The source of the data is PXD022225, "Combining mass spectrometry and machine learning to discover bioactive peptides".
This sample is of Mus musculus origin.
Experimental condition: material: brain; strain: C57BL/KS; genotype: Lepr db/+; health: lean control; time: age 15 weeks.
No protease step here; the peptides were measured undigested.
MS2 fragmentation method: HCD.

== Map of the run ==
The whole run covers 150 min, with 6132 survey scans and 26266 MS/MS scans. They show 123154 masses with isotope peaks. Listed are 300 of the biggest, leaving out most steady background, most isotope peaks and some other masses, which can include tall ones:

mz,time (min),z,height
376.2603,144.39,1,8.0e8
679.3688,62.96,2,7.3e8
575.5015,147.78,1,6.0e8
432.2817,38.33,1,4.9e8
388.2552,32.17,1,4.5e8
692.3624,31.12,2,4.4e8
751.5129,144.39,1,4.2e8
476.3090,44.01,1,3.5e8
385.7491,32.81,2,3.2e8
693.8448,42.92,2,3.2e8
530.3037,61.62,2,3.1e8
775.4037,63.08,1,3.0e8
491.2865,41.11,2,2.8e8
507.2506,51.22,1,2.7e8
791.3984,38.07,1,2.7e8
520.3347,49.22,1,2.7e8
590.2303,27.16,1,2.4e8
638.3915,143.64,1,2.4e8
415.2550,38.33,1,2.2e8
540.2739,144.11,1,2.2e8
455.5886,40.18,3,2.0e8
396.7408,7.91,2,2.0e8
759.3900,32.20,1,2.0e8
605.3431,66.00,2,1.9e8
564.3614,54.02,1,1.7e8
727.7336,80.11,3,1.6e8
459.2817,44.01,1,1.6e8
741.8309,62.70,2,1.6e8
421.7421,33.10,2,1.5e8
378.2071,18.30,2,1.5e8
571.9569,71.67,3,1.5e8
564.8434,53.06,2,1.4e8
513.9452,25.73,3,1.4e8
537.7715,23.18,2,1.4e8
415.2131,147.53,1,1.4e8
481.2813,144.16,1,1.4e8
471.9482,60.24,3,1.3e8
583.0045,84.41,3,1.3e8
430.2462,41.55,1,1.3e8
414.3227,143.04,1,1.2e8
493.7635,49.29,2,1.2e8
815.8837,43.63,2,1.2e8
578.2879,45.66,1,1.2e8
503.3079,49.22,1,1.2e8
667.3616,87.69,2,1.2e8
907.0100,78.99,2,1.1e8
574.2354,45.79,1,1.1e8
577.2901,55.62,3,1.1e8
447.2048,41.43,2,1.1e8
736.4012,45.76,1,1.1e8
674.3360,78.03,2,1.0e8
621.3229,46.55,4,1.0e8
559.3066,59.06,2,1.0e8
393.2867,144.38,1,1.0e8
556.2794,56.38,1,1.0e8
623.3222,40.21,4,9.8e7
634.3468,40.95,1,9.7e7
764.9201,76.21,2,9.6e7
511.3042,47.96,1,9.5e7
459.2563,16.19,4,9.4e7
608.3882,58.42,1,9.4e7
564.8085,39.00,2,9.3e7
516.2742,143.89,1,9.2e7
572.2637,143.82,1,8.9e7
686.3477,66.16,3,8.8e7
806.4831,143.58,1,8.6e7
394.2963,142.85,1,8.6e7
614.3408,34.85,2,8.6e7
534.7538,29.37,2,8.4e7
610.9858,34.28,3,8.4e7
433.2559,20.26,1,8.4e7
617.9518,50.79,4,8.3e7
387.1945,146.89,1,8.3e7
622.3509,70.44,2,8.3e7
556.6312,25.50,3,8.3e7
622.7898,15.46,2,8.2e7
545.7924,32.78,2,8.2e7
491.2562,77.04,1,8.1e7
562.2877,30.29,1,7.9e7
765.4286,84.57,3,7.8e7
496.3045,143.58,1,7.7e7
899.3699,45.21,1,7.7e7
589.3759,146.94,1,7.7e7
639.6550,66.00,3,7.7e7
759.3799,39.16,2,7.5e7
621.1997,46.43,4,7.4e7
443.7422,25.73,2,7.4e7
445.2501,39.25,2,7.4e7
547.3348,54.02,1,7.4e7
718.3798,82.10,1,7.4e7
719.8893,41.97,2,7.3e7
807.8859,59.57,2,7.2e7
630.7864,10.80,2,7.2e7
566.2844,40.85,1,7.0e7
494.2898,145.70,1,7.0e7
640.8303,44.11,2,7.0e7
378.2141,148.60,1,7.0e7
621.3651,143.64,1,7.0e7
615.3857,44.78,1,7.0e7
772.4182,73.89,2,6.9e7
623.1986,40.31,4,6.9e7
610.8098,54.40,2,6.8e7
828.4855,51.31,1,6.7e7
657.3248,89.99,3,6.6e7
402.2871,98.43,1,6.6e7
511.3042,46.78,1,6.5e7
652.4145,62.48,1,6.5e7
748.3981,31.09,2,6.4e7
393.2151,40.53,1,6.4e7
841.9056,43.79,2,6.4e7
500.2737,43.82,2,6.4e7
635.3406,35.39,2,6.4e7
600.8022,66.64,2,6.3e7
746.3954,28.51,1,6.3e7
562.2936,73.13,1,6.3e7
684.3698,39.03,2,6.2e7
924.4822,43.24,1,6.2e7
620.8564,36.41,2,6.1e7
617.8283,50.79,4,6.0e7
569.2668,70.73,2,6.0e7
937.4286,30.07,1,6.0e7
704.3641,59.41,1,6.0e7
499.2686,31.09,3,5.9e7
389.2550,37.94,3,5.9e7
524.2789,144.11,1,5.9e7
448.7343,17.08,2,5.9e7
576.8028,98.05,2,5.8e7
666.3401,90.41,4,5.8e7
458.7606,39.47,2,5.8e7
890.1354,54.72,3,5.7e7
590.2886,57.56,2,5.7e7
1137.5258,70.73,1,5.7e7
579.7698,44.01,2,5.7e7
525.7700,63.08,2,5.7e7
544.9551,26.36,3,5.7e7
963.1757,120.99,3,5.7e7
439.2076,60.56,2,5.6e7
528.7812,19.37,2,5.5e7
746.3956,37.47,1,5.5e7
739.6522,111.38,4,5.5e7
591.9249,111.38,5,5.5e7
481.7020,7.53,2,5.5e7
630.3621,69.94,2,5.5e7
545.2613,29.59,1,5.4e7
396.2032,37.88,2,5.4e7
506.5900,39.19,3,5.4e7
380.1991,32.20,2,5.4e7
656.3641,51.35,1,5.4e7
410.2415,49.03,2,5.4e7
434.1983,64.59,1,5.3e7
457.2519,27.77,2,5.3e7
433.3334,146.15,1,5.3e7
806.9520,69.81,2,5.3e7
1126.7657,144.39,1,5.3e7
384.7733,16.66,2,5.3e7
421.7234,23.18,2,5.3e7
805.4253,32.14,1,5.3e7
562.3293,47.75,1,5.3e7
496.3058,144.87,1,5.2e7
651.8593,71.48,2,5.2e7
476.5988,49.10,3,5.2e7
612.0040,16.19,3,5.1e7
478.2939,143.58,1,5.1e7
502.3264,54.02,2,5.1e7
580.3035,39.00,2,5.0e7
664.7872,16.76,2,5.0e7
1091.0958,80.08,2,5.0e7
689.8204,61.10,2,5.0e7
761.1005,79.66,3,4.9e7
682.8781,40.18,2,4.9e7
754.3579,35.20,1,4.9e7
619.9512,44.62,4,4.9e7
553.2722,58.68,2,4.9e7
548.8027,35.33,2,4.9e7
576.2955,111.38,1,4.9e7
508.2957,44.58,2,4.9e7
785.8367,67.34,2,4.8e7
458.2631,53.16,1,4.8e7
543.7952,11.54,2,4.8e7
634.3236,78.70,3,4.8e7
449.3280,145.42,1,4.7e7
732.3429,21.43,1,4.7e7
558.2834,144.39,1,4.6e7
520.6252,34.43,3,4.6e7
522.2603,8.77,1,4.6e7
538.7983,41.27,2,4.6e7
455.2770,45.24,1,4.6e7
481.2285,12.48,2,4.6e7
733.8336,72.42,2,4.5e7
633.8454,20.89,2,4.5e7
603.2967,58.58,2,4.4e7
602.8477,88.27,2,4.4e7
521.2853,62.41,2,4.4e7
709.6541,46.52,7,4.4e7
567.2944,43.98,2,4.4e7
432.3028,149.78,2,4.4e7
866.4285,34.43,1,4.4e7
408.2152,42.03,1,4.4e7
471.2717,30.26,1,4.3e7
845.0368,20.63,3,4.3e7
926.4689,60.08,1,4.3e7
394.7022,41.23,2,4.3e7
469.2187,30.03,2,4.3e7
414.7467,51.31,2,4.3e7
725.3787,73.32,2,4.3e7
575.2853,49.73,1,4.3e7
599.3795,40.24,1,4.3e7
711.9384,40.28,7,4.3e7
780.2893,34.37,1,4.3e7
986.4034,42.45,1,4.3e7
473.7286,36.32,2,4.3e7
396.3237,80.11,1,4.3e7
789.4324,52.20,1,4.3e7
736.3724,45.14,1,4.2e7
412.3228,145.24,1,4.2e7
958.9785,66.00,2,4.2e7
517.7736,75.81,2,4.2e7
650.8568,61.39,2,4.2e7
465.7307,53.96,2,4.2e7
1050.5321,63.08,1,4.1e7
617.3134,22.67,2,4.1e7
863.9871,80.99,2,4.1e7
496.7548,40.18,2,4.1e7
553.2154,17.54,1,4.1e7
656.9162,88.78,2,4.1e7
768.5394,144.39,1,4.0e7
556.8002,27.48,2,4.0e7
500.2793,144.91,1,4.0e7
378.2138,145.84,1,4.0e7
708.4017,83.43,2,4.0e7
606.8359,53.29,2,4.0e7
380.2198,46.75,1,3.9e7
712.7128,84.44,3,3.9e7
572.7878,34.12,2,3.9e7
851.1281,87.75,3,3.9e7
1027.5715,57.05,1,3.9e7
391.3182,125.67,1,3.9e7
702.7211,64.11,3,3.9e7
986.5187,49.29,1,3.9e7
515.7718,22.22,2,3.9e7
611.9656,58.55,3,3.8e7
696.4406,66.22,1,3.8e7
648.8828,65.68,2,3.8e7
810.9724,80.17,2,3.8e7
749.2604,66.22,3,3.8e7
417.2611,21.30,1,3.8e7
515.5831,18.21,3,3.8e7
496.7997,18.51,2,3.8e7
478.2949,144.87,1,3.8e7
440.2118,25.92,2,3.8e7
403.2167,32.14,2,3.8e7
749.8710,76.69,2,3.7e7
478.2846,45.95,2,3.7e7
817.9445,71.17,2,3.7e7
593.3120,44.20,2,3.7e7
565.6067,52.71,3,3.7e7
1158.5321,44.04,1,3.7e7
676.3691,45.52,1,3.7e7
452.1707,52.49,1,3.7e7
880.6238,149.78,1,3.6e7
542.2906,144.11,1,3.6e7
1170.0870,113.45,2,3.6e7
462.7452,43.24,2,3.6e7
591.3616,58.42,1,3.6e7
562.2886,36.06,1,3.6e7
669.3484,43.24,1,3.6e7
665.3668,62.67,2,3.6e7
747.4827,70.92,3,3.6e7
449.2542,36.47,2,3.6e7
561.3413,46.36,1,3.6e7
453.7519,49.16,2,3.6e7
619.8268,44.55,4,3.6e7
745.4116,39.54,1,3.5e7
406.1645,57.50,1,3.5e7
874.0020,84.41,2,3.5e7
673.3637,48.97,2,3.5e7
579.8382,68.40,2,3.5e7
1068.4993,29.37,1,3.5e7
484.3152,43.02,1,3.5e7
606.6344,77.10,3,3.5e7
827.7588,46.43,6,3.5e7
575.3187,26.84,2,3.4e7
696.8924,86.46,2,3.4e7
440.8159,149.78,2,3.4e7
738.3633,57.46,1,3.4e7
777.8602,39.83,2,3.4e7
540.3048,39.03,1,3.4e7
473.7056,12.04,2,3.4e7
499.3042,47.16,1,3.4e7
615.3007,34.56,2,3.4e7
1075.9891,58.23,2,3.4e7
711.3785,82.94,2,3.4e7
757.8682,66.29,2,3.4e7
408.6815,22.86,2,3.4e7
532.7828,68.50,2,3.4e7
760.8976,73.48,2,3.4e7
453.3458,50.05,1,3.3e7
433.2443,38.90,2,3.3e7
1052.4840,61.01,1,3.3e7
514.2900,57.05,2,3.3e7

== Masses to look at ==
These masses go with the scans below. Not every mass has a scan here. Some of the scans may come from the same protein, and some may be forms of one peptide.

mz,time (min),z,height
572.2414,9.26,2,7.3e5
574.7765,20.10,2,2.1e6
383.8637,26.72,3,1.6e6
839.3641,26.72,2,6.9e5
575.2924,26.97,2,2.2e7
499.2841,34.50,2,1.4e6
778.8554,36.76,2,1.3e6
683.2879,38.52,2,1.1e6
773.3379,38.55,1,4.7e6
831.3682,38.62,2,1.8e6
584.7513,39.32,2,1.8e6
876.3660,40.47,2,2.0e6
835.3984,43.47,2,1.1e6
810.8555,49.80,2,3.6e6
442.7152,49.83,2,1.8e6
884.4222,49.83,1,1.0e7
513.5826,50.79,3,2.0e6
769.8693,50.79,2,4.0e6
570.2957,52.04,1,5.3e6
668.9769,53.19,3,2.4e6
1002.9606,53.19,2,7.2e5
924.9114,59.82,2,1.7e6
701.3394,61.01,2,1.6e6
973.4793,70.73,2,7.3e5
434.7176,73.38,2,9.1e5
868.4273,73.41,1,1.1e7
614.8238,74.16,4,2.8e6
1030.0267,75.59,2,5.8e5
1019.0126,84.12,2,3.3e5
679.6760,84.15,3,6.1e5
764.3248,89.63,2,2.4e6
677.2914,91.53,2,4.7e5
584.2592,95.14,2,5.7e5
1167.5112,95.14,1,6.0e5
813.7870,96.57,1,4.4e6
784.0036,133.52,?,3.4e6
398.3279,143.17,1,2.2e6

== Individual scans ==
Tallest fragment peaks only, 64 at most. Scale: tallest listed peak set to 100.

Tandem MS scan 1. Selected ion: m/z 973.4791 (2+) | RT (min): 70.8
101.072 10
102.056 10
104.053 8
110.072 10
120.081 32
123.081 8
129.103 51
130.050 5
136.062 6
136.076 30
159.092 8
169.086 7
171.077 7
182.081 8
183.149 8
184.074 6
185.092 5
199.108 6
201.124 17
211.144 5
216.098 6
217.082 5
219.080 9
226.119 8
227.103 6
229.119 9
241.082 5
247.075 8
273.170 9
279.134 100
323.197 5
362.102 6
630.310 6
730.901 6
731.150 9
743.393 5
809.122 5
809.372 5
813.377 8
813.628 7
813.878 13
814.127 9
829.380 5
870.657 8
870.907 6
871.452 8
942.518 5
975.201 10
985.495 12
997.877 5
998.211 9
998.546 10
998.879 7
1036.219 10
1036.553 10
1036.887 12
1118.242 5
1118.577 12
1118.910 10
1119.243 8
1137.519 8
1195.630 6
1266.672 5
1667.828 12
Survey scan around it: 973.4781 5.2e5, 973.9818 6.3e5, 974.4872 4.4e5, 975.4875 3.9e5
ID: KADSDILQNPLAENGTPY, probable, 90%
From: VIP peptides (Vip, P32648)
Peaks accounted for: 182.081 = y1, 279.134 = y2, 630.310 = b6, 743.393 = b7, 871.452 = b8, 985.495 = b9, 1195.630 = b11, 1266.672 = b12, 1667.828 = b16, 101.072 = Q immonium, 102.056 = E immonium, 136.076 = Y immonium

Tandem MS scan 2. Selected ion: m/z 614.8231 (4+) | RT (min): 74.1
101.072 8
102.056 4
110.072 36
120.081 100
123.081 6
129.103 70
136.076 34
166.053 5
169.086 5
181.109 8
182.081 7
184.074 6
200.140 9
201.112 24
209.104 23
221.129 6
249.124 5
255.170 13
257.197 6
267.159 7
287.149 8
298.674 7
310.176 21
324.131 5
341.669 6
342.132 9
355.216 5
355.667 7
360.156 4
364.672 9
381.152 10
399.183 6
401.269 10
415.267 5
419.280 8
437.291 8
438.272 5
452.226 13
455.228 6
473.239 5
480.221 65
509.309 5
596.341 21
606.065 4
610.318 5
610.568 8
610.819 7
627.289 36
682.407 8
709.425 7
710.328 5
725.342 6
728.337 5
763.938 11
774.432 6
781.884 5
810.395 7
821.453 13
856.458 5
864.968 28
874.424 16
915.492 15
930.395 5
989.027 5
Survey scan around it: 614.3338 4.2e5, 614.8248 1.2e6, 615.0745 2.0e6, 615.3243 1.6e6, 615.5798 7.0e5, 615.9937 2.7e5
ID: HADGVFTSDYSRLLGQISAKKY, secure, 99%
From: VIP peptides (Vip, P32648)
Peaks accounted for: 182.081 = y1, 310.176 = y2, 438.272 = y3, 509.309 = y4, 596.341 = y5, 298.674 = y5²⁺, 709.425 = y6, 355.216 = y6²⁺, 682.407 = y12²⁺, 763.938 = y13²⁺, 821.453 = y14²⁺, 864.968 = y15²⁺, 915.492 = y16²⁺, 989.027 = y17²⁺, 209.104 = b2, 324.131 = b3, 381.152 = b4, 480.221 = b5, 627.289 = b6, 728.337 = b7, 364.672 = b7²⁺, 930.395 = b9, 725.342 = b13²⁺, 781.884 = b14²⁺, 810.395 = b15²⁺, 874.424 = b16²⁺, 856.458 = y15-NH3²⁺, 710.328 = b7-H2O, 355.667 = b7-H2O²⁺, 399.183 = b8-H2O²⁺, 181.109 = a2, 452.226 = a5, 610.318 = prec-H2O⁴⁺, 610.568 = prec-NH3⁴⁺, 200.140 = internal AK, 221.129 = internal FT-CO, 249.124 = internal FT, 257.197 = internal KK, 415.267 = internal SAKK, 101.072 = Q immonium, 110.072 = H immonium, 120.081 = F immonium, 136.076 = Y immonium, 610.819 = prec-NH3⁴⁺+i

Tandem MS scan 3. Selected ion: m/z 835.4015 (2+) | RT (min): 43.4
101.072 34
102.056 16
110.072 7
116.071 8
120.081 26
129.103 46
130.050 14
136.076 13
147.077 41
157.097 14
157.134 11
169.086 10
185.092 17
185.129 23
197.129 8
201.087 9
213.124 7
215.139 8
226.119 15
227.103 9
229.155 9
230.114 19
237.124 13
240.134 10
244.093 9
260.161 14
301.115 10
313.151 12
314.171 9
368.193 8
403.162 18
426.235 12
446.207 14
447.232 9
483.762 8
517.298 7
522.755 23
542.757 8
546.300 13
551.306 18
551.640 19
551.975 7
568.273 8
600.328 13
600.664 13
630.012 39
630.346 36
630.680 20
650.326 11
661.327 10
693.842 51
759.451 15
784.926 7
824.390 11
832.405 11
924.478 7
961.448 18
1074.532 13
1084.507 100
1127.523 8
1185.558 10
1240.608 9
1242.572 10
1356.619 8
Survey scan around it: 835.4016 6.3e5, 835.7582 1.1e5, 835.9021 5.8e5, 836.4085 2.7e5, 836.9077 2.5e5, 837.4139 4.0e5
ID: LAENGTPYYDVSRNA, secure, 99%
From: VIP peptides (Vip, P32648)
Peaks accounted for: 447.232 = y4, 546.300 = y5, 661.327 = y6, 824.390 = y7, 1084.507 = y9, 542.757 = y9²⁺, 1185.558 = y10, 1242.572 = y11, 1356.619 = y12, 185.129 = b2, 314.171 = b3, 568.273 = b6-H2O, 157.134 = a2, 301.115 = internal ENG, 102.056 = E immonium, 136.076 = Y immonium

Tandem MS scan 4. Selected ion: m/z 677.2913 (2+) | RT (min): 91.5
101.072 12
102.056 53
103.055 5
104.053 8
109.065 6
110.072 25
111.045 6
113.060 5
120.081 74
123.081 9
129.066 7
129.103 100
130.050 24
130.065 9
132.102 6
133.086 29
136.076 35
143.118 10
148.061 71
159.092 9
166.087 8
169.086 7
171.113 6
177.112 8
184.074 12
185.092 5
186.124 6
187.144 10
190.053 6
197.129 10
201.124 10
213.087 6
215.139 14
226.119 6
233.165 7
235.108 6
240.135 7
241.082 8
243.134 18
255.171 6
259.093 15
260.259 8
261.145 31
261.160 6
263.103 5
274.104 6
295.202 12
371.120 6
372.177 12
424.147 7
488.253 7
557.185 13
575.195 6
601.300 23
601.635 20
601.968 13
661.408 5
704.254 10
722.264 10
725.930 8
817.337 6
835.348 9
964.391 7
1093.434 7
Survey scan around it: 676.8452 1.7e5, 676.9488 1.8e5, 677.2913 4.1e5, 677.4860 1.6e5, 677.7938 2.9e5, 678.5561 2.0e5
ID: EGDSADFLEELE, secure, 99%
From: VIP peptides (Vip, P32648)
Peaks accounted for: 148.061 = y1, 261.145 = y2, 575.195 = b6, 722.264 = b7, 835.348 = b8, 964.391 = b9, 1093.434 = b10, 130.050 = y1-H2O, 243.134 = y2-H2O, 372.177 = y3-H2O, 371.120 = b4-H2O, 557.185 = b6-H2O, 704.254 = b7-H2O, 817.337 = b8-H2O, 102.056 = a1, 274.104 = a3, 120.081 = F immonium

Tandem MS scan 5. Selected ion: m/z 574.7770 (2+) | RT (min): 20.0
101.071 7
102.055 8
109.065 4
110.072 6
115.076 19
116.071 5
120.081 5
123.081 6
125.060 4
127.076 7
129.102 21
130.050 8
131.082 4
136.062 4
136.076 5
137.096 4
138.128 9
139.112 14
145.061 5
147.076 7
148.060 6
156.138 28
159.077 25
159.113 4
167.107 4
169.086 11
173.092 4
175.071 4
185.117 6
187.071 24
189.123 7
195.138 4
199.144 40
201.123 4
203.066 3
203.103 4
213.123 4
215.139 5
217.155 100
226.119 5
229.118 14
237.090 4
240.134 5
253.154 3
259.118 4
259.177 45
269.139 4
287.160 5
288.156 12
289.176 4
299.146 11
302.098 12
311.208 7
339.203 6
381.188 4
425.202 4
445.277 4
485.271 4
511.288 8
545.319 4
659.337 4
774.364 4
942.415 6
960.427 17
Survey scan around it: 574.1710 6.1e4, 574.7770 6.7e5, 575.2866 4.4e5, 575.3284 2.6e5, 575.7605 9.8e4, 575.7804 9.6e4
ID: DADSSVEKQVA, probable, 90%
From: Protachykinin-1 (Tac1, P41539)
Peaks accounted for: 189.123 = y2, 445.277 = y4, 187.071 = b2, 302.098 = b3, 960.427 = b9, 942.415 = b9-H2O, 159.077 = a2, 101.071 = Q immonium, 102.055 = E immonium

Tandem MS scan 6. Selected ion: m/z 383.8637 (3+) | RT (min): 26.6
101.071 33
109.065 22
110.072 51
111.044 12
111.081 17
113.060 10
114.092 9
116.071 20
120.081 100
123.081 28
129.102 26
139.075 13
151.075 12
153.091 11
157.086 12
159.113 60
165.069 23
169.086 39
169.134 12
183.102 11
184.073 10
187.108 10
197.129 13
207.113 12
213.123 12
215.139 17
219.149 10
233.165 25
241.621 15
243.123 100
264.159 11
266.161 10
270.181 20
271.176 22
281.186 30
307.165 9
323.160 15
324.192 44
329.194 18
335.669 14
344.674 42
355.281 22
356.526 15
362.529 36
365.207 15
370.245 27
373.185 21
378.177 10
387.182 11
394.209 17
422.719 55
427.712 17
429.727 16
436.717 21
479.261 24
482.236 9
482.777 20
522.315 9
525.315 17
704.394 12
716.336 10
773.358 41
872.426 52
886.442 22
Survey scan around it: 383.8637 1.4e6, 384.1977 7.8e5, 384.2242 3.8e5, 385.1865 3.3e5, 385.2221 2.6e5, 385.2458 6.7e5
ID: HKTDSFVGLM[Oxidation]-[Amidated], probable, 95%
From: Protachykinin-1 (Tac1, P41539)
Peaks accounted for: 165.069 = y1, 266.161 = b2, 482.236 = b4, 241.621 = b4²⁺, 716.336 = b6, 872.426 = b8, 436.717 = b8²⁺, 101.071 = y1-CH4SO, 271.176 = y3-CH4SO, 370.245 = y4-CH4SO, 427.712 = b8-H2O²⁺, 362.529 = prec-CH4SO³⁺, 270.181 = internal VGL, 110.072 = H immonium, 120.081 = F immonium

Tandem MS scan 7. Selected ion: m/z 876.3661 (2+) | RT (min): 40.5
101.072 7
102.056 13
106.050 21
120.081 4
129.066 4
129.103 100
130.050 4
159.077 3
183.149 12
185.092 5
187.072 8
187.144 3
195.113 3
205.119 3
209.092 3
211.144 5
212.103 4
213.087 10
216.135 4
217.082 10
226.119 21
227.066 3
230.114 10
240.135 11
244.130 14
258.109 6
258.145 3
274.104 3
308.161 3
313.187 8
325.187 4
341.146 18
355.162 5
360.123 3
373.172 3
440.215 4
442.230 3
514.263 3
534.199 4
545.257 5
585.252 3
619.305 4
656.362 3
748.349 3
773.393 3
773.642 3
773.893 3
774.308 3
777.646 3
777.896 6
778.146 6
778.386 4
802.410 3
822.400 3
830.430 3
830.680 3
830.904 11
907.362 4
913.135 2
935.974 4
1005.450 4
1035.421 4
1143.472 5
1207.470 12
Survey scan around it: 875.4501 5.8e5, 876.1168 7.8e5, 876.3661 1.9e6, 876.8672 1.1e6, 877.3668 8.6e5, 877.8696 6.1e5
ID: DDRM[Oxidation]PFEGAGDPDQVS, probable, 90%
From: VIP peptides (Vip, P32648)
Peaks accounted for: 106.050 = y1, 205.119 = y2, 545.257 = y5, 534.199 = b4, 907.362 = b7, 1035.421 = b9, 1207.470 = b11, 774.308 = b14²⁺, 1143.472 = b11-CH4SO, 101.072 = Q immonium, 102.056 = E immonium, 120.081 = F immonium

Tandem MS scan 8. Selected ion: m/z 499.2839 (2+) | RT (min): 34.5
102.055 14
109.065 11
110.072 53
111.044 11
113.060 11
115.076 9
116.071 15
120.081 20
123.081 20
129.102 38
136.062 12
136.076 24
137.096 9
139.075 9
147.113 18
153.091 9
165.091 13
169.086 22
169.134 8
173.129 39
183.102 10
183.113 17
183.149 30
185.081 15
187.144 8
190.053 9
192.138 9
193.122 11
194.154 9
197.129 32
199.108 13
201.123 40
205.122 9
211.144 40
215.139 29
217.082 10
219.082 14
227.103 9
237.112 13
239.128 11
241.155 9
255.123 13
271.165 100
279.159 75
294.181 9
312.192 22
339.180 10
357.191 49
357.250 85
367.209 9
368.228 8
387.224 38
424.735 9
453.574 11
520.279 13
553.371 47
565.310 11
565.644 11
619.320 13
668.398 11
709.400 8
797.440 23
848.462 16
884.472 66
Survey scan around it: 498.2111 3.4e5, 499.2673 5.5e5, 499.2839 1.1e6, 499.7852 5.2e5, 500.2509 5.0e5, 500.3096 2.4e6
ID: ISEDPVPIK, secure, 99%
From: VIP peptides (Vip, P32648)
Peaks accounted for: 147.113 = y1, 357.250 = y3, 553.371 = y5, 668.398 = y6, 797.440 = y7, 884.472 = y8, 201.123 = b2, 129.102 = y1-H2O, 183.113 = b2-H2O, 173.129 = a2, 294.181 = internal PVP, 102.055 = E immonium

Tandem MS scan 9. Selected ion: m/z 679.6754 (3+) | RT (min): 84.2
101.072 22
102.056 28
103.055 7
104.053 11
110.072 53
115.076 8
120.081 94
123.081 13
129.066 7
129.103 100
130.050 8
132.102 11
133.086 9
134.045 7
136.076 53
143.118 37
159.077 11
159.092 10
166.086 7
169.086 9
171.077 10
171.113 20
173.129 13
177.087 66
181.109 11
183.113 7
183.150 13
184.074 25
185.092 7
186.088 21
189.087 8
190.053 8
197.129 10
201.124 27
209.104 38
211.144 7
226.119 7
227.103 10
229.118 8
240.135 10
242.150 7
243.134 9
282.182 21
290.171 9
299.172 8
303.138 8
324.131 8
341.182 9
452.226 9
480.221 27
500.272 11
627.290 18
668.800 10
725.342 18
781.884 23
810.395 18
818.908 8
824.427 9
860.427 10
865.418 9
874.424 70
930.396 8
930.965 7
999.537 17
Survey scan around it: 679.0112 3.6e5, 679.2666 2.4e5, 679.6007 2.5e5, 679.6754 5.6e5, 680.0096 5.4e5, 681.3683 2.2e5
Relative to scan 2, this peptide measures about 419.26 Da lighter. Shared peaks include that scan's b3, b5, b6, b9, b13²⁺, b14²⁺, b15²⁺ and b16²⁺. Shifted by that mass: scan 2's y5 to 177.087 (y2 here), y6 to 290.171 (y3 here).
ID: HADGVFTSDYSRLLGQISA, secure, 99%
From: VIP peptides (Vip, P32648)
Peaks accounted for: 177.087 = y2, 290.171 = y3, 209.104 = b2, 324.131 = b3, 480.221 = b5, 627.290 = b6, 930.396 = b9, 668.800 = b12²⁺, 725.342 = b13²⁺, 781.884 = b14²⁺, 810.395 = b15²⁺, 874.424 = b16²⁺, 930.965 = b17²⁺, 159.077 = y2-H2O, 865.418 = b16-H2O²⁺, 181.109 = a2, 452.226 = a5, 143.118 = internal LG-CO, 171.077 = internal TS-H2O, 171.113 = internal LG, 173.129 = internal IS-CO, 183.113 = internal IS-H2O, 186.088 = internal GQ, 189.087 = internal TS, 201.124 = internal IS, 242.150 = internal QI, 299.172 = internal LGQ, 101.072 = Q immonium, 110.072 = H immonium, 120.081 = F immonium, 136.076 = Y immonium

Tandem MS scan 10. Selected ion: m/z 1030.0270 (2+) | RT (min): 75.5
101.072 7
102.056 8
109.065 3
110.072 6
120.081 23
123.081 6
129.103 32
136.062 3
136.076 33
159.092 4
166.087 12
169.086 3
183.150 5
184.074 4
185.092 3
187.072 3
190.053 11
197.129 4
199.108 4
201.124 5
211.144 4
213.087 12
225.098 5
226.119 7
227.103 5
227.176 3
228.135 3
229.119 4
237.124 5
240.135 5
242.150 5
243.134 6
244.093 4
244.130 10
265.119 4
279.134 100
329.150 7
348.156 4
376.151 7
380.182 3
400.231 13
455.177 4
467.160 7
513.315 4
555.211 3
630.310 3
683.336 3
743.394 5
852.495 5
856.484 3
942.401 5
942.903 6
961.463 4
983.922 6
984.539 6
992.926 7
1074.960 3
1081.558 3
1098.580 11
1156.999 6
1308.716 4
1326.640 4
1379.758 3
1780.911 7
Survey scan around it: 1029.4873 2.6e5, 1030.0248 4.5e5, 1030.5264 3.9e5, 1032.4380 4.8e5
Against scan 1, the neutral mass is about 113.10 Da heavier. Shared peaks include that scan's y2. Shifted by that mass: that scan's b6 to 743.394 (b7 here), b7 to 856.484 (b8 here), b8 to 984.539 (b9 here), b9 to 1098.580 (b10 here), b11 to 1308.716 (b12 here).
ID: LKADSDILQNPLAENGTPY, secure, 99%
From: VIP peptides (Vip, P32648)
Peaks accounted for: 279.134 = y2, 380.182 = y3, 961.463 = y9, 630.310 = b6, 743.394 = b7, 856.484 = b8, 984.539 = b9, 1098.580 = b10, 1308.716 = b12, 1379.758 = b13, 1780.911 = b17, 1081.558 = b10-NH3, 101.072 = Q immonium, 102.056 = E immonium, 136.076 = Y immonium

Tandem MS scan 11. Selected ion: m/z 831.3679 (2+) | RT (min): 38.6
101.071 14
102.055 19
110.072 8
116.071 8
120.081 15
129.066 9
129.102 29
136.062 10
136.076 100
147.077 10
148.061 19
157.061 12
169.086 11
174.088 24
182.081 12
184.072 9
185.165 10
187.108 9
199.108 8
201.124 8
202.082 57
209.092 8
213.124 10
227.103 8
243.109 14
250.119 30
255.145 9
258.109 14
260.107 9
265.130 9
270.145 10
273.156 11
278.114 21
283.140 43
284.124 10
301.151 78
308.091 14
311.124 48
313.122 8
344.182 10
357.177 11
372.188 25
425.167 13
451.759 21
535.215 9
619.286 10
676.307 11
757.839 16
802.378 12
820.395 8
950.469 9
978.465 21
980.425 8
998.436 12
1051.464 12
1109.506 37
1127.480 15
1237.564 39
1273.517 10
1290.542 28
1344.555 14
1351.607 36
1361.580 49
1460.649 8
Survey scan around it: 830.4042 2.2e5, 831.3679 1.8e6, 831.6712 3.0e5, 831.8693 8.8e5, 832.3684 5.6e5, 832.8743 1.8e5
ID: NSVAYERSAMQNYE, secure, 99%
From: Protachykinin-1 (Tac1, P41539)
Peaks accounted for: 148.061 = y1, 311.124 = y2, 425.167 = y3, 998.436 = y8, 1127.480 = y9, 1290.542 = y10, 1361.580 = y11, 1460.649 = y12, 202.082 = b2, 301.151 = b3, 372.188 = b4, 820.395 = b7, 978.465 = b9, 1109.506 = b10, 1237.564 = b11, 619.286 = b11²⁺, 1351.607 = b12, 676.307 = b12²⁺, 757.839 = b13²⁺, 535.215 = y4-H2O, 980.425 = y8-H2O, 1273.517 = y10-NH3, 1344.555 = y11-NH3, 184.072 = b2-H2O, 283.140 = b3-H2O, 284.124 = b3-NH3, 802.378 = b7-H2O, 174.088 = a2, 273.156 = a3, 950.469 = a9, 187.108 = internal SV, 243.109 = internal QN, 250.119 = internal NY-CO, 260.107 = internal MQ, 278.114 = internal NY, 101.071 = Q immonium, 102.055 = E immonium, 136.076 = Y immonium

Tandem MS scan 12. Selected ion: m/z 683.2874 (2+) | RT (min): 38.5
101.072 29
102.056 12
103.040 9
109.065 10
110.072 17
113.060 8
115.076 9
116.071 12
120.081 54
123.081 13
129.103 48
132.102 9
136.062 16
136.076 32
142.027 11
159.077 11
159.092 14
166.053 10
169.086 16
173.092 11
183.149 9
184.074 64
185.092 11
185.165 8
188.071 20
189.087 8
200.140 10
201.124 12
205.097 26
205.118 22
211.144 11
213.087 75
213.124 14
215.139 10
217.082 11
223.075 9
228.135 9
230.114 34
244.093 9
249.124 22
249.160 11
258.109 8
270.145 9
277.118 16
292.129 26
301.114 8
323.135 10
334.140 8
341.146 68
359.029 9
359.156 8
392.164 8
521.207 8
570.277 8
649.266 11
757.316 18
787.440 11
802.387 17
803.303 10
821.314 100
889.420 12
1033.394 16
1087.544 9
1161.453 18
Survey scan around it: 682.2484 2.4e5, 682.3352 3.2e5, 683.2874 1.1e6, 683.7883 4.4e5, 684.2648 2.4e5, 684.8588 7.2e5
Relative to scan 7, the neutral mass is about 386.16 Da lighter. Shared peaks include that scan's y2. Shifted by that mass: that scan's b7 to 521.207 (b4 here), b9 to 649.266 (b6 here), b11 to 821.314 (b8 here).
ID: M[Oxidation]PFEGAGDPDQVS, secure, 99%
From: VIP peptides (Vip, P32648)
Peaks accounted for: 205.118 = y2, 392.164 = b3, 521.207 = b4, 649.266 = b6, 821.314 = b8, 1033.394 = b10, 1161.453 = b11, 757.316 = b8-CH4SO, 803.303 = b8-H2O, 244.093 = internal AGD, 258.109 = internal EGA, 301.114 = internal GAGD, 334.140 = internal FEG, 341.146 = internal PDQ, 101.072 = Q immonium, 102.056 = E immonium, 120.081 = F immonium

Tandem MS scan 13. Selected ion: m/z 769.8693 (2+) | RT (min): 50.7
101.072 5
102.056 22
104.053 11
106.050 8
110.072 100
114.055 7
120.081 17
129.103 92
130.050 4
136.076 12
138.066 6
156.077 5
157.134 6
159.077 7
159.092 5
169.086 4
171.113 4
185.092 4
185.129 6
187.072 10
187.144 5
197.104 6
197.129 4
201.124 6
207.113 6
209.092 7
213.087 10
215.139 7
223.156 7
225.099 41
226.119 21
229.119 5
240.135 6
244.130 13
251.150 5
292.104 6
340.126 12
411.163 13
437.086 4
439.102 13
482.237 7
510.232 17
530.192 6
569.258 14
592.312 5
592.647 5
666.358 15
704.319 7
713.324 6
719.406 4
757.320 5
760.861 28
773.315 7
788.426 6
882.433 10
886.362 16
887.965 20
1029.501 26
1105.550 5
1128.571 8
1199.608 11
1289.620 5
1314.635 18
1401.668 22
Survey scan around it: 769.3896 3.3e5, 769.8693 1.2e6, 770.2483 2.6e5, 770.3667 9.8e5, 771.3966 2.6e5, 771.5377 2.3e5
ID: HSDAVFTDNYTRL, secure, 99%
From: VIP peptides (Vip, P32648)
Peaks accounted for: 666.358 = y5, 882.433 = y7, 1029.501 = y8, 1128.571 = y9, 1199.608 = y10, 1314.635 = y11, 1401.668 = y12, 225.099 = b2, 340.126 = b3, 411.163 = b4, 510.232 = b5, 704.319 = b12²⁺, 197.104 = a2, 482.237 = a5, 760.861 = prec-H2O²⁺, 159.077 = internal DA-CO, 171.113 = internal AV, 187.072 = internal DA, 110.072 = H immonium, 120.081 = F immonium, 136.076 = Y immonium

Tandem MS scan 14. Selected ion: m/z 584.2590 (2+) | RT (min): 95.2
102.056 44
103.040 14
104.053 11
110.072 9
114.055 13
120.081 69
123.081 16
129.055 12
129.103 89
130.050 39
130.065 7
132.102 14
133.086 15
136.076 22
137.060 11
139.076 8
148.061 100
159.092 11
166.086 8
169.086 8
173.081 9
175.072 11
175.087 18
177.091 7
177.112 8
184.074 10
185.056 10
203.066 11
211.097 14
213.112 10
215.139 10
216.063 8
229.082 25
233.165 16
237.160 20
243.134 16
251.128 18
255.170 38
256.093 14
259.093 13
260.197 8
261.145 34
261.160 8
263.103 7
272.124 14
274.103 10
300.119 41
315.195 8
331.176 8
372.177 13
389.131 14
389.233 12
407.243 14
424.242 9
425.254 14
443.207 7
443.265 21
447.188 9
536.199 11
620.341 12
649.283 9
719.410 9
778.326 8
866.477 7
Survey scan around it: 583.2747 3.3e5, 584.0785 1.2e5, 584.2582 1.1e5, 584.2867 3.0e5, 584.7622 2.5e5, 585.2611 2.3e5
Compared with scan 4, this peptide measures about 186.06 Da lighter. The peaks in common include scan 4's y1 and y2. Moved by the same mass: that scan's b6 to 389.131 (b4 here), b7 to 536.199 (b5 here), b8 to 649.283 (b6 here), b9 to 778.326 (b7 here).
ID: DSADFLEELE, secure, 99%
From: VIP peptides (Vip, P32648)
Peaks accounted for: 148.061 = y1, 261.145 = y2, 203.066 = b2, 274.103 = b3, 389.131 = b4, 536.199 = b5, 649.283 = b6, 778.326 = b7, 130.050 = y1-H2O, 243.134 = y2-H2O, 372.177 = y3-H2O, 185.056 = b2-H2O, 256.093 = b3-H2O, 175.072 = a2, 102.056 = E immonium, 120.081 = F immonium

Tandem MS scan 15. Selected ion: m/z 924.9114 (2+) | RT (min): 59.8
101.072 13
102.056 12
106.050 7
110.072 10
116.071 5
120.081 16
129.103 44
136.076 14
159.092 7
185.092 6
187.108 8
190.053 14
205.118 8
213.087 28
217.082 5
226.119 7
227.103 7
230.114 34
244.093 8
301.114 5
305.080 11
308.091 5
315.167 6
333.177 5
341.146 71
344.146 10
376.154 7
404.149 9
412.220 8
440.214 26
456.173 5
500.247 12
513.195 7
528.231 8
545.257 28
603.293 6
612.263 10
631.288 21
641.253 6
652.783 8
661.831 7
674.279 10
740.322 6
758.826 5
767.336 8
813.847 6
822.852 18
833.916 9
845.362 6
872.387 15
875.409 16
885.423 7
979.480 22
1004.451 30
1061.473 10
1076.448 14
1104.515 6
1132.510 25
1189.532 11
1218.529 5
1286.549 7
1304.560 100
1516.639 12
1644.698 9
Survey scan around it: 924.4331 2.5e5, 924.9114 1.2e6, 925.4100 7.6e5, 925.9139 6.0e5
Relative to scan 7, this peptide measures about 97.09 Da heavier. Recurring here: scan 7's y1, y2 and y5. Moved by the same mass, divided by the ion's charge: scan 7's b4 to 631.288 (b5 here), b7 to 1004.451 (b8 here), b9 to 1132.510 (b10 here), b11 to 1304.560 (b12 here), b14²⁺ to 822.852 (b15²⁺ here).
ID: LDDRMPFEGAGDPDQVS, secure, 99%
From: VIP peptides (Vip, P32648)
Peaks accounted for: 106.050 = y1, 205.118 = y2, 333.177 = y3, 545.257 = y5, 845.362 = y9, 1218.529 = y12, 344.146 = b3, 500.247 = b4, 631.288 = b5, 875.409 = b7, 1004.451 = b8, 1061.473 = b9, 1132.510 = b10, 1189.532 = b11, 1304.560 = b12, 652.783 = b12²⁺, 1516.639 = b14, 758.826 = b14²⁺, 1644.698 = b15, 822.852 = b15²⁺, 872.387 = b16²⁺, 187.108 = y2-H2O, 315.167 = y3-H2O, 528.231 = y5-NH3, 1286.549 = b12-H2O, 813.847 = b15-H2O²⁺, 603.293 = a5, 1104.515 = a10, 185.092 = internal DP-CO, 213.087 = internal DP, 244.093 = internal DQ, 301.114 = internal GAGD, 341.146 = internal PDQ, 440.214 = internal PDQV, 456.173 = internal DPDQ, 101.072 = Q immonium, 102.056 = E immonium, 120.081 = F immonium

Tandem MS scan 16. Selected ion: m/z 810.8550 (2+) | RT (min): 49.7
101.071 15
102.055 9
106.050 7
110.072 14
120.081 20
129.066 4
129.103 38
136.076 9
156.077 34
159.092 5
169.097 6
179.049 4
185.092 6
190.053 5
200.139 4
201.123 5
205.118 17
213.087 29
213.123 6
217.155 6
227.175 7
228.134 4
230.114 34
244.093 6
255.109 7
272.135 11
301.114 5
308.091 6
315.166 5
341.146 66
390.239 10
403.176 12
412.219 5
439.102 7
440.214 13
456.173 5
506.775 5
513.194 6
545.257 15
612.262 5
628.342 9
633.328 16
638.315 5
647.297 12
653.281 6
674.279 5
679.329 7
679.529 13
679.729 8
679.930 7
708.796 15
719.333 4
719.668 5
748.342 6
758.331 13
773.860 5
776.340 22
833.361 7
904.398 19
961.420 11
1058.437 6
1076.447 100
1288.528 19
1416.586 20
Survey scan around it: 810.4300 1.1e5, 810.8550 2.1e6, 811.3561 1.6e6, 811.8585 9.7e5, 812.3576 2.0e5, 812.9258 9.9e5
Relative to scan 15, this peptide measures about 228.11 Da lighter. Shared peaks include that scan's y1, y2 and y5. Shifted by that mass: scan 15's b4 to 272.135 (b2 here), b5 to 403.176 (b3 here), b7 to 647.297 (b5 here), b8 to 776.340 (b6 here), b9 to 833.361 (b7 here).
ID: DRMPFEGAGDPDQVS, secure, 99%
From: VIP peptides (Vip, P32648)
Peaks accounted for: 106.050 = y1, 205.118 = y2, 545.257 = y5, 272.135 = b2, 403.176 = b3, 647.297 = b5, 776.340 = b6, 833.361 = b7, 904.398 = b8, 961.420 = b9, 1076.447 = b10, 1288.528 = b12, 1416.586 = b13, 708.796 = b13²⁺, 758.331 = b14²⁺, 315.166 = y3-H2O, 255.109 = b2-NH3, 1058.437 = b10-H2O, 748.342 = a6, 129.066 = internal GA, 185.092 = internal DP-CO, 200.139 = internal QV-CO, 213.087 = internal DP, 228.134 = internal QV, 244.093 = internal DQ, 301.114 = internal GAGD, 341.146 = internal PDQ, 440.214 = internal PDQV, 456.173 = internal DPDQ, 101.071 = Q immonium, 102.055 = E immonium, 120.081 = F immonium

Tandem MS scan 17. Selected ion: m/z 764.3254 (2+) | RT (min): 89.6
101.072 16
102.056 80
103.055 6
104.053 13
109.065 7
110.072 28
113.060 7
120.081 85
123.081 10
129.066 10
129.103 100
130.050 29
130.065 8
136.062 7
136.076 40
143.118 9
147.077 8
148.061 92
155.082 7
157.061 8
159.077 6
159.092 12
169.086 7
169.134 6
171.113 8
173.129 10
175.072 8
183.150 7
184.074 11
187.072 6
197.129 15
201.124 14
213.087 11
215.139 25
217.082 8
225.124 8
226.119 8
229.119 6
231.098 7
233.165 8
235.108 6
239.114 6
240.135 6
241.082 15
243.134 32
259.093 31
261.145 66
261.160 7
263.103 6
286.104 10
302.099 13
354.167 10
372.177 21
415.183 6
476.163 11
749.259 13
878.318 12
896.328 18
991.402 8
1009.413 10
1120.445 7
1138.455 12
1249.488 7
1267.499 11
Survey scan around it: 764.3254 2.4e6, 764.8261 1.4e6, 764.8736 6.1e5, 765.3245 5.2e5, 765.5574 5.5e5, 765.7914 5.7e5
Against scan 4, the neutral mass is about 174.07 Da heavier. Shared peaks include that scan's y1 and y2. Shifted by that mass: that scan's b6 to 749.259 (b8 here), b7 to 896.328 (b9 here), b8 to 1009.413 (b10 here), b9 to 1138.455 (b11 here), b10 to 1267.499 (b12 here).
ID: SSEGDSADFLEELE, secure, 99%
From: VIP peptides (Vip, P32648)
Peaks accounted for: 148.061 = y1, 261.145 = y2, 175.072 = b2, 476.163 = b5, 749.259 = b8, 896.328 = b9, 1009.413 = b10, 1138.455 = b11, 1267.499 = b12, 130.050 = y1-H2O, 243.134 = y2-H2O, 372.177 = y3-H2O, 157.061 = b2-H2O, 286.104 = b3-H2O, 878.318 = b9-H2O, 991.402 = b10-H2O, 1120.445 = b11-H2O, 1249.488 = b12-H2O, 147.077 = a2, 159.077 = internal SA, 187.072 = internal EG, 217.082 = internal SE, 231.098 = internal EE-CO, 233.165 = internal FL-CO, 235.108 = internal DF-CO, 241.082 = internal EE-H2O, 259.093 = internal EE, 261.160 = internal FL, 263.103 = internal DF, 302.099 = internal EGD, 102.056 = E immonium, 120.081 = F immonium

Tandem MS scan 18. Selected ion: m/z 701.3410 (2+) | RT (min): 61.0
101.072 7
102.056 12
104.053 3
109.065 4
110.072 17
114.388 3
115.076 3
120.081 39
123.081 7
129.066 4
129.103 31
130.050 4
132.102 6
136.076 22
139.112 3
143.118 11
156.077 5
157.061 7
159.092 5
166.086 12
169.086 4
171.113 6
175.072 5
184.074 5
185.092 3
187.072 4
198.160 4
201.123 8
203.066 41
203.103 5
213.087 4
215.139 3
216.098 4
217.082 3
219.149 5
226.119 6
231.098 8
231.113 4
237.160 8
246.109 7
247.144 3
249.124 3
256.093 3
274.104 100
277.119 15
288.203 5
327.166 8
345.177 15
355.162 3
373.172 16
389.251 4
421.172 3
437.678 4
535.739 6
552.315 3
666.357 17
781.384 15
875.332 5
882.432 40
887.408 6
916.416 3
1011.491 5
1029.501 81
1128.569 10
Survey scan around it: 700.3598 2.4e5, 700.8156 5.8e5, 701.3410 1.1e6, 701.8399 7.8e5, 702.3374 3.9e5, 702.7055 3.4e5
Against scan 13, the neutral mass is about 137.06 Da lighter. Recurring here: scan 13's y5, y7, y8 and y9. Moved by the same mass: that scan's b3 to 203.066 (b2 here), b4 to 274.104 (b3 here), b5 to 373.172 (b4 here).
ID: SDAVFTDNYTRL, secure, 99%
From: VIP peptides (Vip, P32648)
Peaks accounted for: 132.102 = y1, 288.203 = y2, 389.251 = y3, 552.315 = y4, 666.357 = y5, 781.384 = y6, 882.432 = y7, 1029.501 = y8, 1128.569 = y9, 203.066 = b2, 274.104 = b3, 373.172 = b4, 1011.491 = y8-H2O, 256.093 = b3-H2O, 355.162 = b4-H2O, 175.072 = a2, 246.109 = a3, 345.177 = a4, 143.118 = internal AV-CO, 171.113 = internal AV, 187.072 = internal DA, 217.082 = internal TD, 219.149 = internal VF-CO, 231.113 = internal FT-H2O, 247.144 = internal VF, 249.124 = internal FT, 120.081 = F immonium, 136.076 = Y immonium

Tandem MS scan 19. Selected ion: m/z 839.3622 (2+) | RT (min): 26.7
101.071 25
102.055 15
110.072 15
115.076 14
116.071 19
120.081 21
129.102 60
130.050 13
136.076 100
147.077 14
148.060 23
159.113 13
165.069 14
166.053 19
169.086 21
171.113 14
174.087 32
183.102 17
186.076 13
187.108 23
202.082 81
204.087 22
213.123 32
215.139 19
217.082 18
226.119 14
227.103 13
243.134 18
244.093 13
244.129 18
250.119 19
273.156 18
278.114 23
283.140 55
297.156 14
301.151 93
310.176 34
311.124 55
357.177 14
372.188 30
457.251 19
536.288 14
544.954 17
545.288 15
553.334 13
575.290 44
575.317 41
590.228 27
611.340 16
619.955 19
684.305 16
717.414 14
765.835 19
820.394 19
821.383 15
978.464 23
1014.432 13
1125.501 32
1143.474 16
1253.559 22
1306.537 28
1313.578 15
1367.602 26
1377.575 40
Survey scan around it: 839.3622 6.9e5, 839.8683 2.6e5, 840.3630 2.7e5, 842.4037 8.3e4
Compared with scan 11, this peptide measures about 15.99 Da heavier. Shared peaks include scan 11's b2, b3, b4, b7, b9, y1 and y2. Moved by the same mass, divided by the ion's charge: that scan's b10 to 1125.501, b11 to 1253.559, b12 to 1367.602, b12²⁺ to 684.305, b13²⁺ to 765.835.
ID: NSVAYERSAM[Oxidation]QNYE, secure, 99%
From: Protachykinin-1 (Tac1, P41539)
Peaks accounted for: 148.060 = y1, 311.124 = y2, 1014.432 = y8, 1143.474 = y9, 1306.537 = y10, 1377.575 = y11, 202.082 = b2, 301.151 = b3, 372.188 = b4, 820.394 = b7, 978.464 = b9, 1125.501 = b10, 1253.559 = b11, 1367.602 = b12, 684.305 = b12²⁺, 765.835 = b13²⁺, 130.050 = y1-H2O, 1313.578 = y11-CH4SO, 283.140 = b3-H2O, 174.087 = a2, 273.156 = a3, 159.113 = internal SV-CO, 171.113 = internal VA, 187.108 = internal SV, 250.119 = internal NY-CO, 278.114 = internal NY, 101.071 = Q immonium, 102.055 = E immonium, 136.076 = Y immonium

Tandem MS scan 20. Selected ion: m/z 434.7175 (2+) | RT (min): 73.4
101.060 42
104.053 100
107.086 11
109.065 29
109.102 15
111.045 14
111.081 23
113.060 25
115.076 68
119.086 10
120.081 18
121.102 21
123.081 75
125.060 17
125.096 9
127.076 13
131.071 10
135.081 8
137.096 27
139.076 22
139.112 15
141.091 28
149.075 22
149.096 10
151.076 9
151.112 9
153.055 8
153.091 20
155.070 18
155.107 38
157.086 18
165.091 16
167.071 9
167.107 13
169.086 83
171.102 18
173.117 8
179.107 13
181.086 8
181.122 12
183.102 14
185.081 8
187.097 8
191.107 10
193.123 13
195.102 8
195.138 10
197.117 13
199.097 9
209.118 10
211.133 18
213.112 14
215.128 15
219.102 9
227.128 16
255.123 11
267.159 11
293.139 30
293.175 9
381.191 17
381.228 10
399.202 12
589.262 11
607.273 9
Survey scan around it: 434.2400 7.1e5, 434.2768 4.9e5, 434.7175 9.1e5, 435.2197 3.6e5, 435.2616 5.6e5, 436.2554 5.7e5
ID: TDSFVGLM-[Amidated], probable, 85%
From: Protachykinin-1 (Tac1, P41539)
Peaks accounted for: 149.075 = y1, 607.273 = b6, 589.262 = b6-H2O, 104.053 = M immonium, 120.081 = F immonium

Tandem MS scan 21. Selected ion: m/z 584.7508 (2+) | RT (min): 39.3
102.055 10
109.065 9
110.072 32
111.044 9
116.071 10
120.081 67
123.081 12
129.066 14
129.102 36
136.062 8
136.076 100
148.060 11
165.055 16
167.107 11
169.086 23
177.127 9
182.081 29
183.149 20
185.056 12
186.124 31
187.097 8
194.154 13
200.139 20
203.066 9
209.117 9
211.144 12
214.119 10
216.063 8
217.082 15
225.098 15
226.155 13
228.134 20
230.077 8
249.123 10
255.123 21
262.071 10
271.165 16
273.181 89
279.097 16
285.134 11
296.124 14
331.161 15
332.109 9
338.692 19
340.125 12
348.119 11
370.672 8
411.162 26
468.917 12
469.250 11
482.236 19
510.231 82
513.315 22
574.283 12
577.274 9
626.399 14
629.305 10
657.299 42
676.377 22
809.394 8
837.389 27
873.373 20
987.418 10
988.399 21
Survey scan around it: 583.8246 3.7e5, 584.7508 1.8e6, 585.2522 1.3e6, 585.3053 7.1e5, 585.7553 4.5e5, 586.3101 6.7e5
Compared with scan 13, this peptide measures about 370.24 Da lighter. Shared peaks include scan 13's b2, b3, b4 and b5. Shifted by that mass: that scan's y5 to 296.124 (y2 here).
ID: HSDAVFTDNY, secure, 99%
From: VIP peptides (Vip, P32648)
Peaks accounted for: 182.081 = y1, 296.124 = y2, 225.098 = b2, 340.125 = b3, 411.162 = b4, 510.231 = b5, 657.299 = b6, 873.373 = b8, 987.418 = b9, 279.097 = y2-NH3, 370.672 = b7-H2O²⁺, 482.236 = a5, 629.305 = a6, 110.072 = H immonium, 120.081 = F immonium, 136.076 = Y immonium

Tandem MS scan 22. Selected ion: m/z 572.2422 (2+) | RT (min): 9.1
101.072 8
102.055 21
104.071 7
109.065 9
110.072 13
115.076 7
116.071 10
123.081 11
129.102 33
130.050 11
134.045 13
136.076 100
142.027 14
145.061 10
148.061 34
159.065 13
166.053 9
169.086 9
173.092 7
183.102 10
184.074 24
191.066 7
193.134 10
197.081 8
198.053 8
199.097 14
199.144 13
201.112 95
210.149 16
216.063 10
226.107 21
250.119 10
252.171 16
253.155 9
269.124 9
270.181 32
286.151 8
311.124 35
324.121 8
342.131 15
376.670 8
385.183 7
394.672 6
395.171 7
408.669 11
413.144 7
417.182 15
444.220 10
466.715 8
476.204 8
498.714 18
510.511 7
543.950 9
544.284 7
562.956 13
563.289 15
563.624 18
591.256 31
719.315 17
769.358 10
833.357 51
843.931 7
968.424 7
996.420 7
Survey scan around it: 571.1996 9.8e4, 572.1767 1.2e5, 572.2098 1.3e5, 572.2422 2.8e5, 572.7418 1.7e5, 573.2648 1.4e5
Relative to scan 19, the neutral mass is about 534.24 Da lighter. Shared peaks include that scan's y1 and y2. Moved by the same mass: scan 19's b7 to 286.151 (b2 here), b9 to 444.220 (b4 here), b10 to 591.256 (b5 here), b11 to 719.315 (b6 here), b12 to 833.357 (b7 here).
ID: ERSAM[Oxidation]QNYE, probable, 95%
From: Protachykinin-1 (Tac1, P41539)
Peaks accounted for: 148.061 = y1, 311.124 = y2, 286.151 = b2, 444.220 = b4, 591.256 = b5, 719.315 = b6, 833.357 = b7, 417.182 = b7²⁺, 996.420 = b8, 498.714 = b8²⁺, 130.050 = y1-H2O, 269.124 = b2-NH3, 769.358 = b7-CH4SO, 408.669 = b7-NH3²⁺, 102.055 = a1, 968.424 = a8, 101.072 = Q immonium, 136.076 = Y immonium

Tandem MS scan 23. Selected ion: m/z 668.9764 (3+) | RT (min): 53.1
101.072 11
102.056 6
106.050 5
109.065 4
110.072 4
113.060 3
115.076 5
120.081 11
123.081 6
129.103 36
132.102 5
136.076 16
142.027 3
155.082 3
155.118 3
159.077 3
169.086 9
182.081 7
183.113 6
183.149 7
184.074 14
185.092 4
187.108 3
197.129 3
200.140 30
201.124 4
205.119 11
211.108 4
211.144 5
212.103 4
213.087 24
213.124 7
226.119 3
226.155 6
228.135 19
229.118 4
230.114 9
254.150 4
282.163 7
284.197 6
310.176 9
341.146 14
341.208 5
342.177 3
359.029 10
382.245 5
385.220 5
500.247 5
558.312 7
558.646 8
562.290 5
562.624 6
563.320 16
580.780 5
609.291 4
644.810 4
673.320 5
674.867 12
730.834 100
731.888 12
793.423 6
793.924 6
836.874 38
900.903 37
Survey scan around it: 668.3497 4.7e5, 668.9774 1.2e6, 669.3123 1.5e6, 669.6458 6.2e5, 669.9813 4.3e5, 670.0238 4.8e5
Against scan 15, the neutral mass is about 156.10 Da heavier. The peaks in common include that scan's y1 and y2. Moved by the same mass, divided by the ion's charge: that scan's b3 to 500.247 (b4 here), b12²⁺ to 730.834 (b13²⁺ here), b14²⁺ to 836.874 (b15²⁺ here), b15²⁺ to 900.903 (b16²⁺ here).
ID: RLDDRMPFEGAGDPDQVS, secure, 99%
From: VIP peptides (Vip, P32648)
Peaks accounted for: 106.050 = y1, 205.119 = y2, 385.220 = b3, 500.247 = b4, 580.780 = b9²⁺, 609.291 = b10²⁺, 644.810 = b11²⁺, 673.320 = b12²⁺, 730.834 = b13²⁺, 836.874 = b15²⁺, 900.903 = b16²⁺, 187.108 = y2-H2O, 341.146 = internal PDQ, 101.072 = Q immonium, 102.056 = E immonium, 120.081 = F immonium

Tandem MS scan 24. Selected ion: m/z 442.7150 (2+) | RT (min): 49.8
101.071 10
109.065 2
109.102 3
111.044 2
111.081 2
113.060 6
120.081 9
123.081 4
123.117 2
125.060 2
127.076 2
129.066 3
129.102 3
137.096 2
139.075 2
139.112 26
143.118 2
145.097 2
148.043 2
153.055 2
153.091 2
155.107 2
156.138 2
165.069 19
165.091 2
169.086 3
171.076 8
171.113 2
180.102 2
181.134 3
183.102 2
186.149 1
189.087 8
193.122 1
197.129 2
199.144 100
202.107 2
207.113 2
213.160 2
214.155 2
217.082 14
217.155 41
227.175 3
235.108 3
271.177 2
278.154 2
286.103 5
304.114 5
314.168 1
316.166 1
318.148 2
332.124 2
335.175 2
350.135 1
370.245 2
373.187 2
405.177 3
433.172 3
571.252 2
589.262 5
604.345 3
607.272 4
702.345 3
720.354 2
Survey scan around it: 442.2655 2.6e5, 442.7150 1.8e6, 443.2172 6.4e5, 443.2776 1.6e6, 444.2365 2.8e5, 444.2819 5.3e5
Relative to scan 6, the neutral mass is about 265.15 Da lighter. The peaks in common include scan 6's y1. Moved by the same mass: that scan's b4 to 217.082 (b2 here), b8 to 607.272 (b6 here).
ID: TDSFVGLM[Oxidation]-[Amidated], secure, 99%
From: Protachykinin-1 (Tac1, P41539)
Peaks accounted for: 165.069 = y1, 278.154 = y2, 335.175 = y3, 217.082 = b2, 304.114 = b3, 607.272 = b6, 720.354 = b7, 101.071 = y1-CH4SO, 214.155 = y2-CH4SO, 271.177 = y3-CH4SO, 370.245 = y4-CH4SO, 604.345 = y6-CH4SO, 286.103 = b3-H2O, 433.172 = b4-H2O, 589.262 = b6-H2O, 702.345 = b7-H2O, 189.087 = a2, 332.124 = internal DSF-H2O, 350.135 = internal DSF, 120.081 = F immonium

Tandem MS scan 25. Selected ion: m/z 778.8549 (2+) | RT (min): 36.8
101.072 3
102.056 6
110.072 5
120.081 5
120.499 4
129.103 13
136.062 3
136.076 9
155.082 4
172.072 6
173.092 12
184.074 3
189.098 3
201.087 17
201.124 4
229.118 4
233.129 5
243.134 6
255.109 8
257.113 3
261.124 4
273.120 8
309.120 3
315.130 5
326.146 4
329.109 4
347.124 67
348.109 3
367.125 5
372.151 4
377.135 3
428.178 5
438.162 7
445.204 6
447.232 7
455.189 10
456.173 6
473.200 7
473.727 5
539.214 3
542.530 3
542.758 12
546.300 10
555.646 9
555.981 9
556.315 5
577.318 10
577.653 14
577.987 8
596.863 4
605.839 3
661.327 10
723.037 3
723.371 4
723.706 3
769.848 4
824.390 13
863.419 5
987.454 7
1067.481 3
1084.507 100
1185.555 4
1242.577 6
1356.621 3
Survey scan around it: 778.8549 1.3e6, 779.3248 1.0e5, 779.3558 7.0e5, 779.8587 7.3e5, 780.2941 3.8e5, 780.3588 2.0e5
Relative to scan 3, this peptide measures about 113.09 Da lighter. The peaks in common include scan 3's y5, y6, y7, y9, y9²⁺, y10, y11 and y12.
ID: AENGTPYYDVSRNA, secure, 99%
From: VIP peptides (Vip, P32648)
Peaks accounted for: 447.232 = y4, 546.300 = y5, 661.327 = y6, 824.390 = y7, 987.454 = y8, 1084.507 = y9, 542.758 = y9²⁺, 1185.555 = y10, 1242.577 = y11, 1356.621 = y12, 201.087 = b2, 315.130 = b3, 372.151 = b4, 473.200 = b5, 1067.481 = y9-NH3, 455.189 = b5-H2O, 456.173 = b5-NH3, 173.092 = a2, 445.204 = a5, 769.848 = prec-H2O²⁺, 172.072 = internal NG, 233.129 = internal PY-CO, 255.109 = internal NGT-H2O, 261.124 = internal PY, 273.120 = internal NGT, 539.214 = internal PYYD, 102.056 = E immonium, 136.076 = Y immonium

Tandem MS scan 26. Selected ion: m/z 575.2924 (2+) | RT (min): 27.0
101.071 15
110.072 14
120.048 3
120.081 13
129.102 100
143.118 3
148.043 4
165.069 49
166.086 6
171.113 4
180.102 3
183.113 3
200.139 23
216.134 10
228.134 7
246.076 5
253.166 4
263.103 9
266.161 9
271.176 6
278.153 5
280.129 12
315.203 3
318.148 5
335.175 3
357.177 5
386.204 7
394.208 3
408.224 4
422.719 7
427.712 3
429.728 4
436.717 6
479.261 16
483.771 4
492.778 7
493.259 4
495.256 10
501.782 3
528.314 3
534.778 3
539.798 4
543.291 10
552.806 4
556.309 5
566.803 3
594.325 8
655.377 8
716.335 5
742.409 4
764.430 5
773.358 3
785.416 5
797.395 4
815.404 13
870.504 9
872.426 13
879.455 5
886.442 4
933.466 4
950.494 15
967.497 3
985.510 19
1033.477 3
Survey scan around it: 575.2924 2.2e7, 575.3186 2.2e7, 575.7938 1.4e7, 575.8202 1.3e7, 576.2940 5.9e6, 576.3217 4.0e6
The same neutral mass as scan 6, at another charge and at about the same time. Recurring here: that scan's b2, b6, b8, b8²⁺ and y1.
ID: HKTDSFVGLM[Oxidation]-[Amidated], secure, 99%
From: Protachykinin-1 (Tac1, P41539)
Peaks accounted for: 165.069 = y1, 278.153 = y2, 335.175 = y3, 266.161 = b2, 716.335 = b6, 815.404 = b7, 872.426 = b8, 436.717 = b8²⁺, 985.510 = b9, 493.259 = b9²⁺, 101.071 = y1-CH4SO, 271.176 = y3-CH4SO, 797.395 = b7-H2O, 427.712 = b8-H2O²⁺, 967.497 = b9-H2O, 543.291 = prec-CH4SO²⁺, 110.072 = H immonium, 120.081 = F immonium

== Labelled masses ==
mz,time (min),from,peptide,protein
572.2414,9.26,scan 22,ERSAM[Oxidation]QNYE,Tac1
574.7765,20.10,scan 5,DADSSVEKQVA,Tac1
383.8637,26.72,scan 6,HKTDSFVGLM[Oxidation]-[Amidated],Tac1
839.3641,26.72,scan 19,NSVAYERSAM[Oxidation]QNYE,Tac1
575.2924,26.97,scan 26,HKTDSFVGLM[Oxidation]-[Amidated],Tac1
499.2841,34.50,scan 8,ISEDPVPIK,Vip
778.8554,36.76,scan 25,AENGTPYYDVSRNA,Vip
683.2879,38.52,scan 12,M[Oxidation]PFEGAGDPDQVS,Vip
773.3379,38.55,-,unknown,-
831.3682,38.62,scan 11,NSVAYERSAMQNYE,Tac1
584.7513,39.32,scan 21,HSDAVFTDNY,Vip
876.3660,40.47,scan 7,DDRM[Oxidation]PFEGAGDPDQVS,Vip
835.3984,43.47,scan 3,LAENGTPYYDVSRNA,Vip
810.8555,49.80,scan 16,DRMPFEGAGDPDQVS,Vip
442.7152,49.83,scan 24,TDSFVGLM[Oxidation]-[Amidated],Tac1
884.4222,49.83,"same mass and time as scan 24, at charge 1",TDSFVGLM[Oxidation]-[Amidated],Tac1
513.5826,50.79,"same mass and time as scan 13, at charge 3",HSDAVFTDNYTRL,Vip
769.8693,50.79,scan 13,HSDAVFTDNYTRL,Vip
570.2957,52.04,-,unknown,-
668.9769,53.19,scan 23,RLDDRMPFEGAGDPDQVS,Vip
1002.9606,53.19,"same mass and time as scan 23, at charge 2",RLDDRMPFEGAGDPDQVS,Vip
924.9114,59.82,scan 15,LDDRMPFEGAGDPDQVS,Vip
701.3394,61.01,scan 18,SDAVFTDNYTRL,Vip
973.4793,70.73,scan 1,KADSDILQNPLAENGTPY,Vip
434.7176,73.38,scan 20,TDSFVGLM-[Amidated],Tac1
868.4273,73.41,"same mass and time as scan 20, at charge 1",TDSFVGLM-[Amidated],Tac1
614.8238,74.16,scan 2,HADGVFTSDYSRLLGQISAKKY,Vip
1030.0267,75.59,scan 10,LKADSDILQNPLAENGTPY,Vip
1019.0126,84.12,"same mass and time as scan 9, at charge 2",HADGVFTSDYSRLLGQISA,Vip
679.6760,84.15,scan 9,HADGVFTSDYSRLLGQISA,Vip
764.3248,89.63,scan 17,SSEGDSADFLEELE,Vip
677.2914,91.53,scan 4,EGDSADFLEELE,Vip
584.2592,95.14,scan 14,DSADFLEELE,Vip
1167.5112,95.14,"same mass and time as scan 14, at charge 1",DSADFLEELE,Vip
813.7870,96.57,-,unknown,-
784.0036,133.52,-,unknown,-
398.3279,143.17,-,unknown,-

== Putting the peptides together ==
- Scans 1, 2, 3, 4, 7, 8, 9, 10, 12, 13, 14, 15, 16, 17, 18, 21, 23 and 25: 18 peptides of VIP peptides (Vip, P32648). These scans cover residues 36-79, 81-102, 115-123, 125-137 and 156-169 of its 170 residues.
- Scans 5, 6, 11, 19, 20, 22, 24 and 26: 5 peptides of Protachykinin-1 (Tac1, P41539). These scans cover residues 72-82, 98-107 and 113-126 of its 130 residues.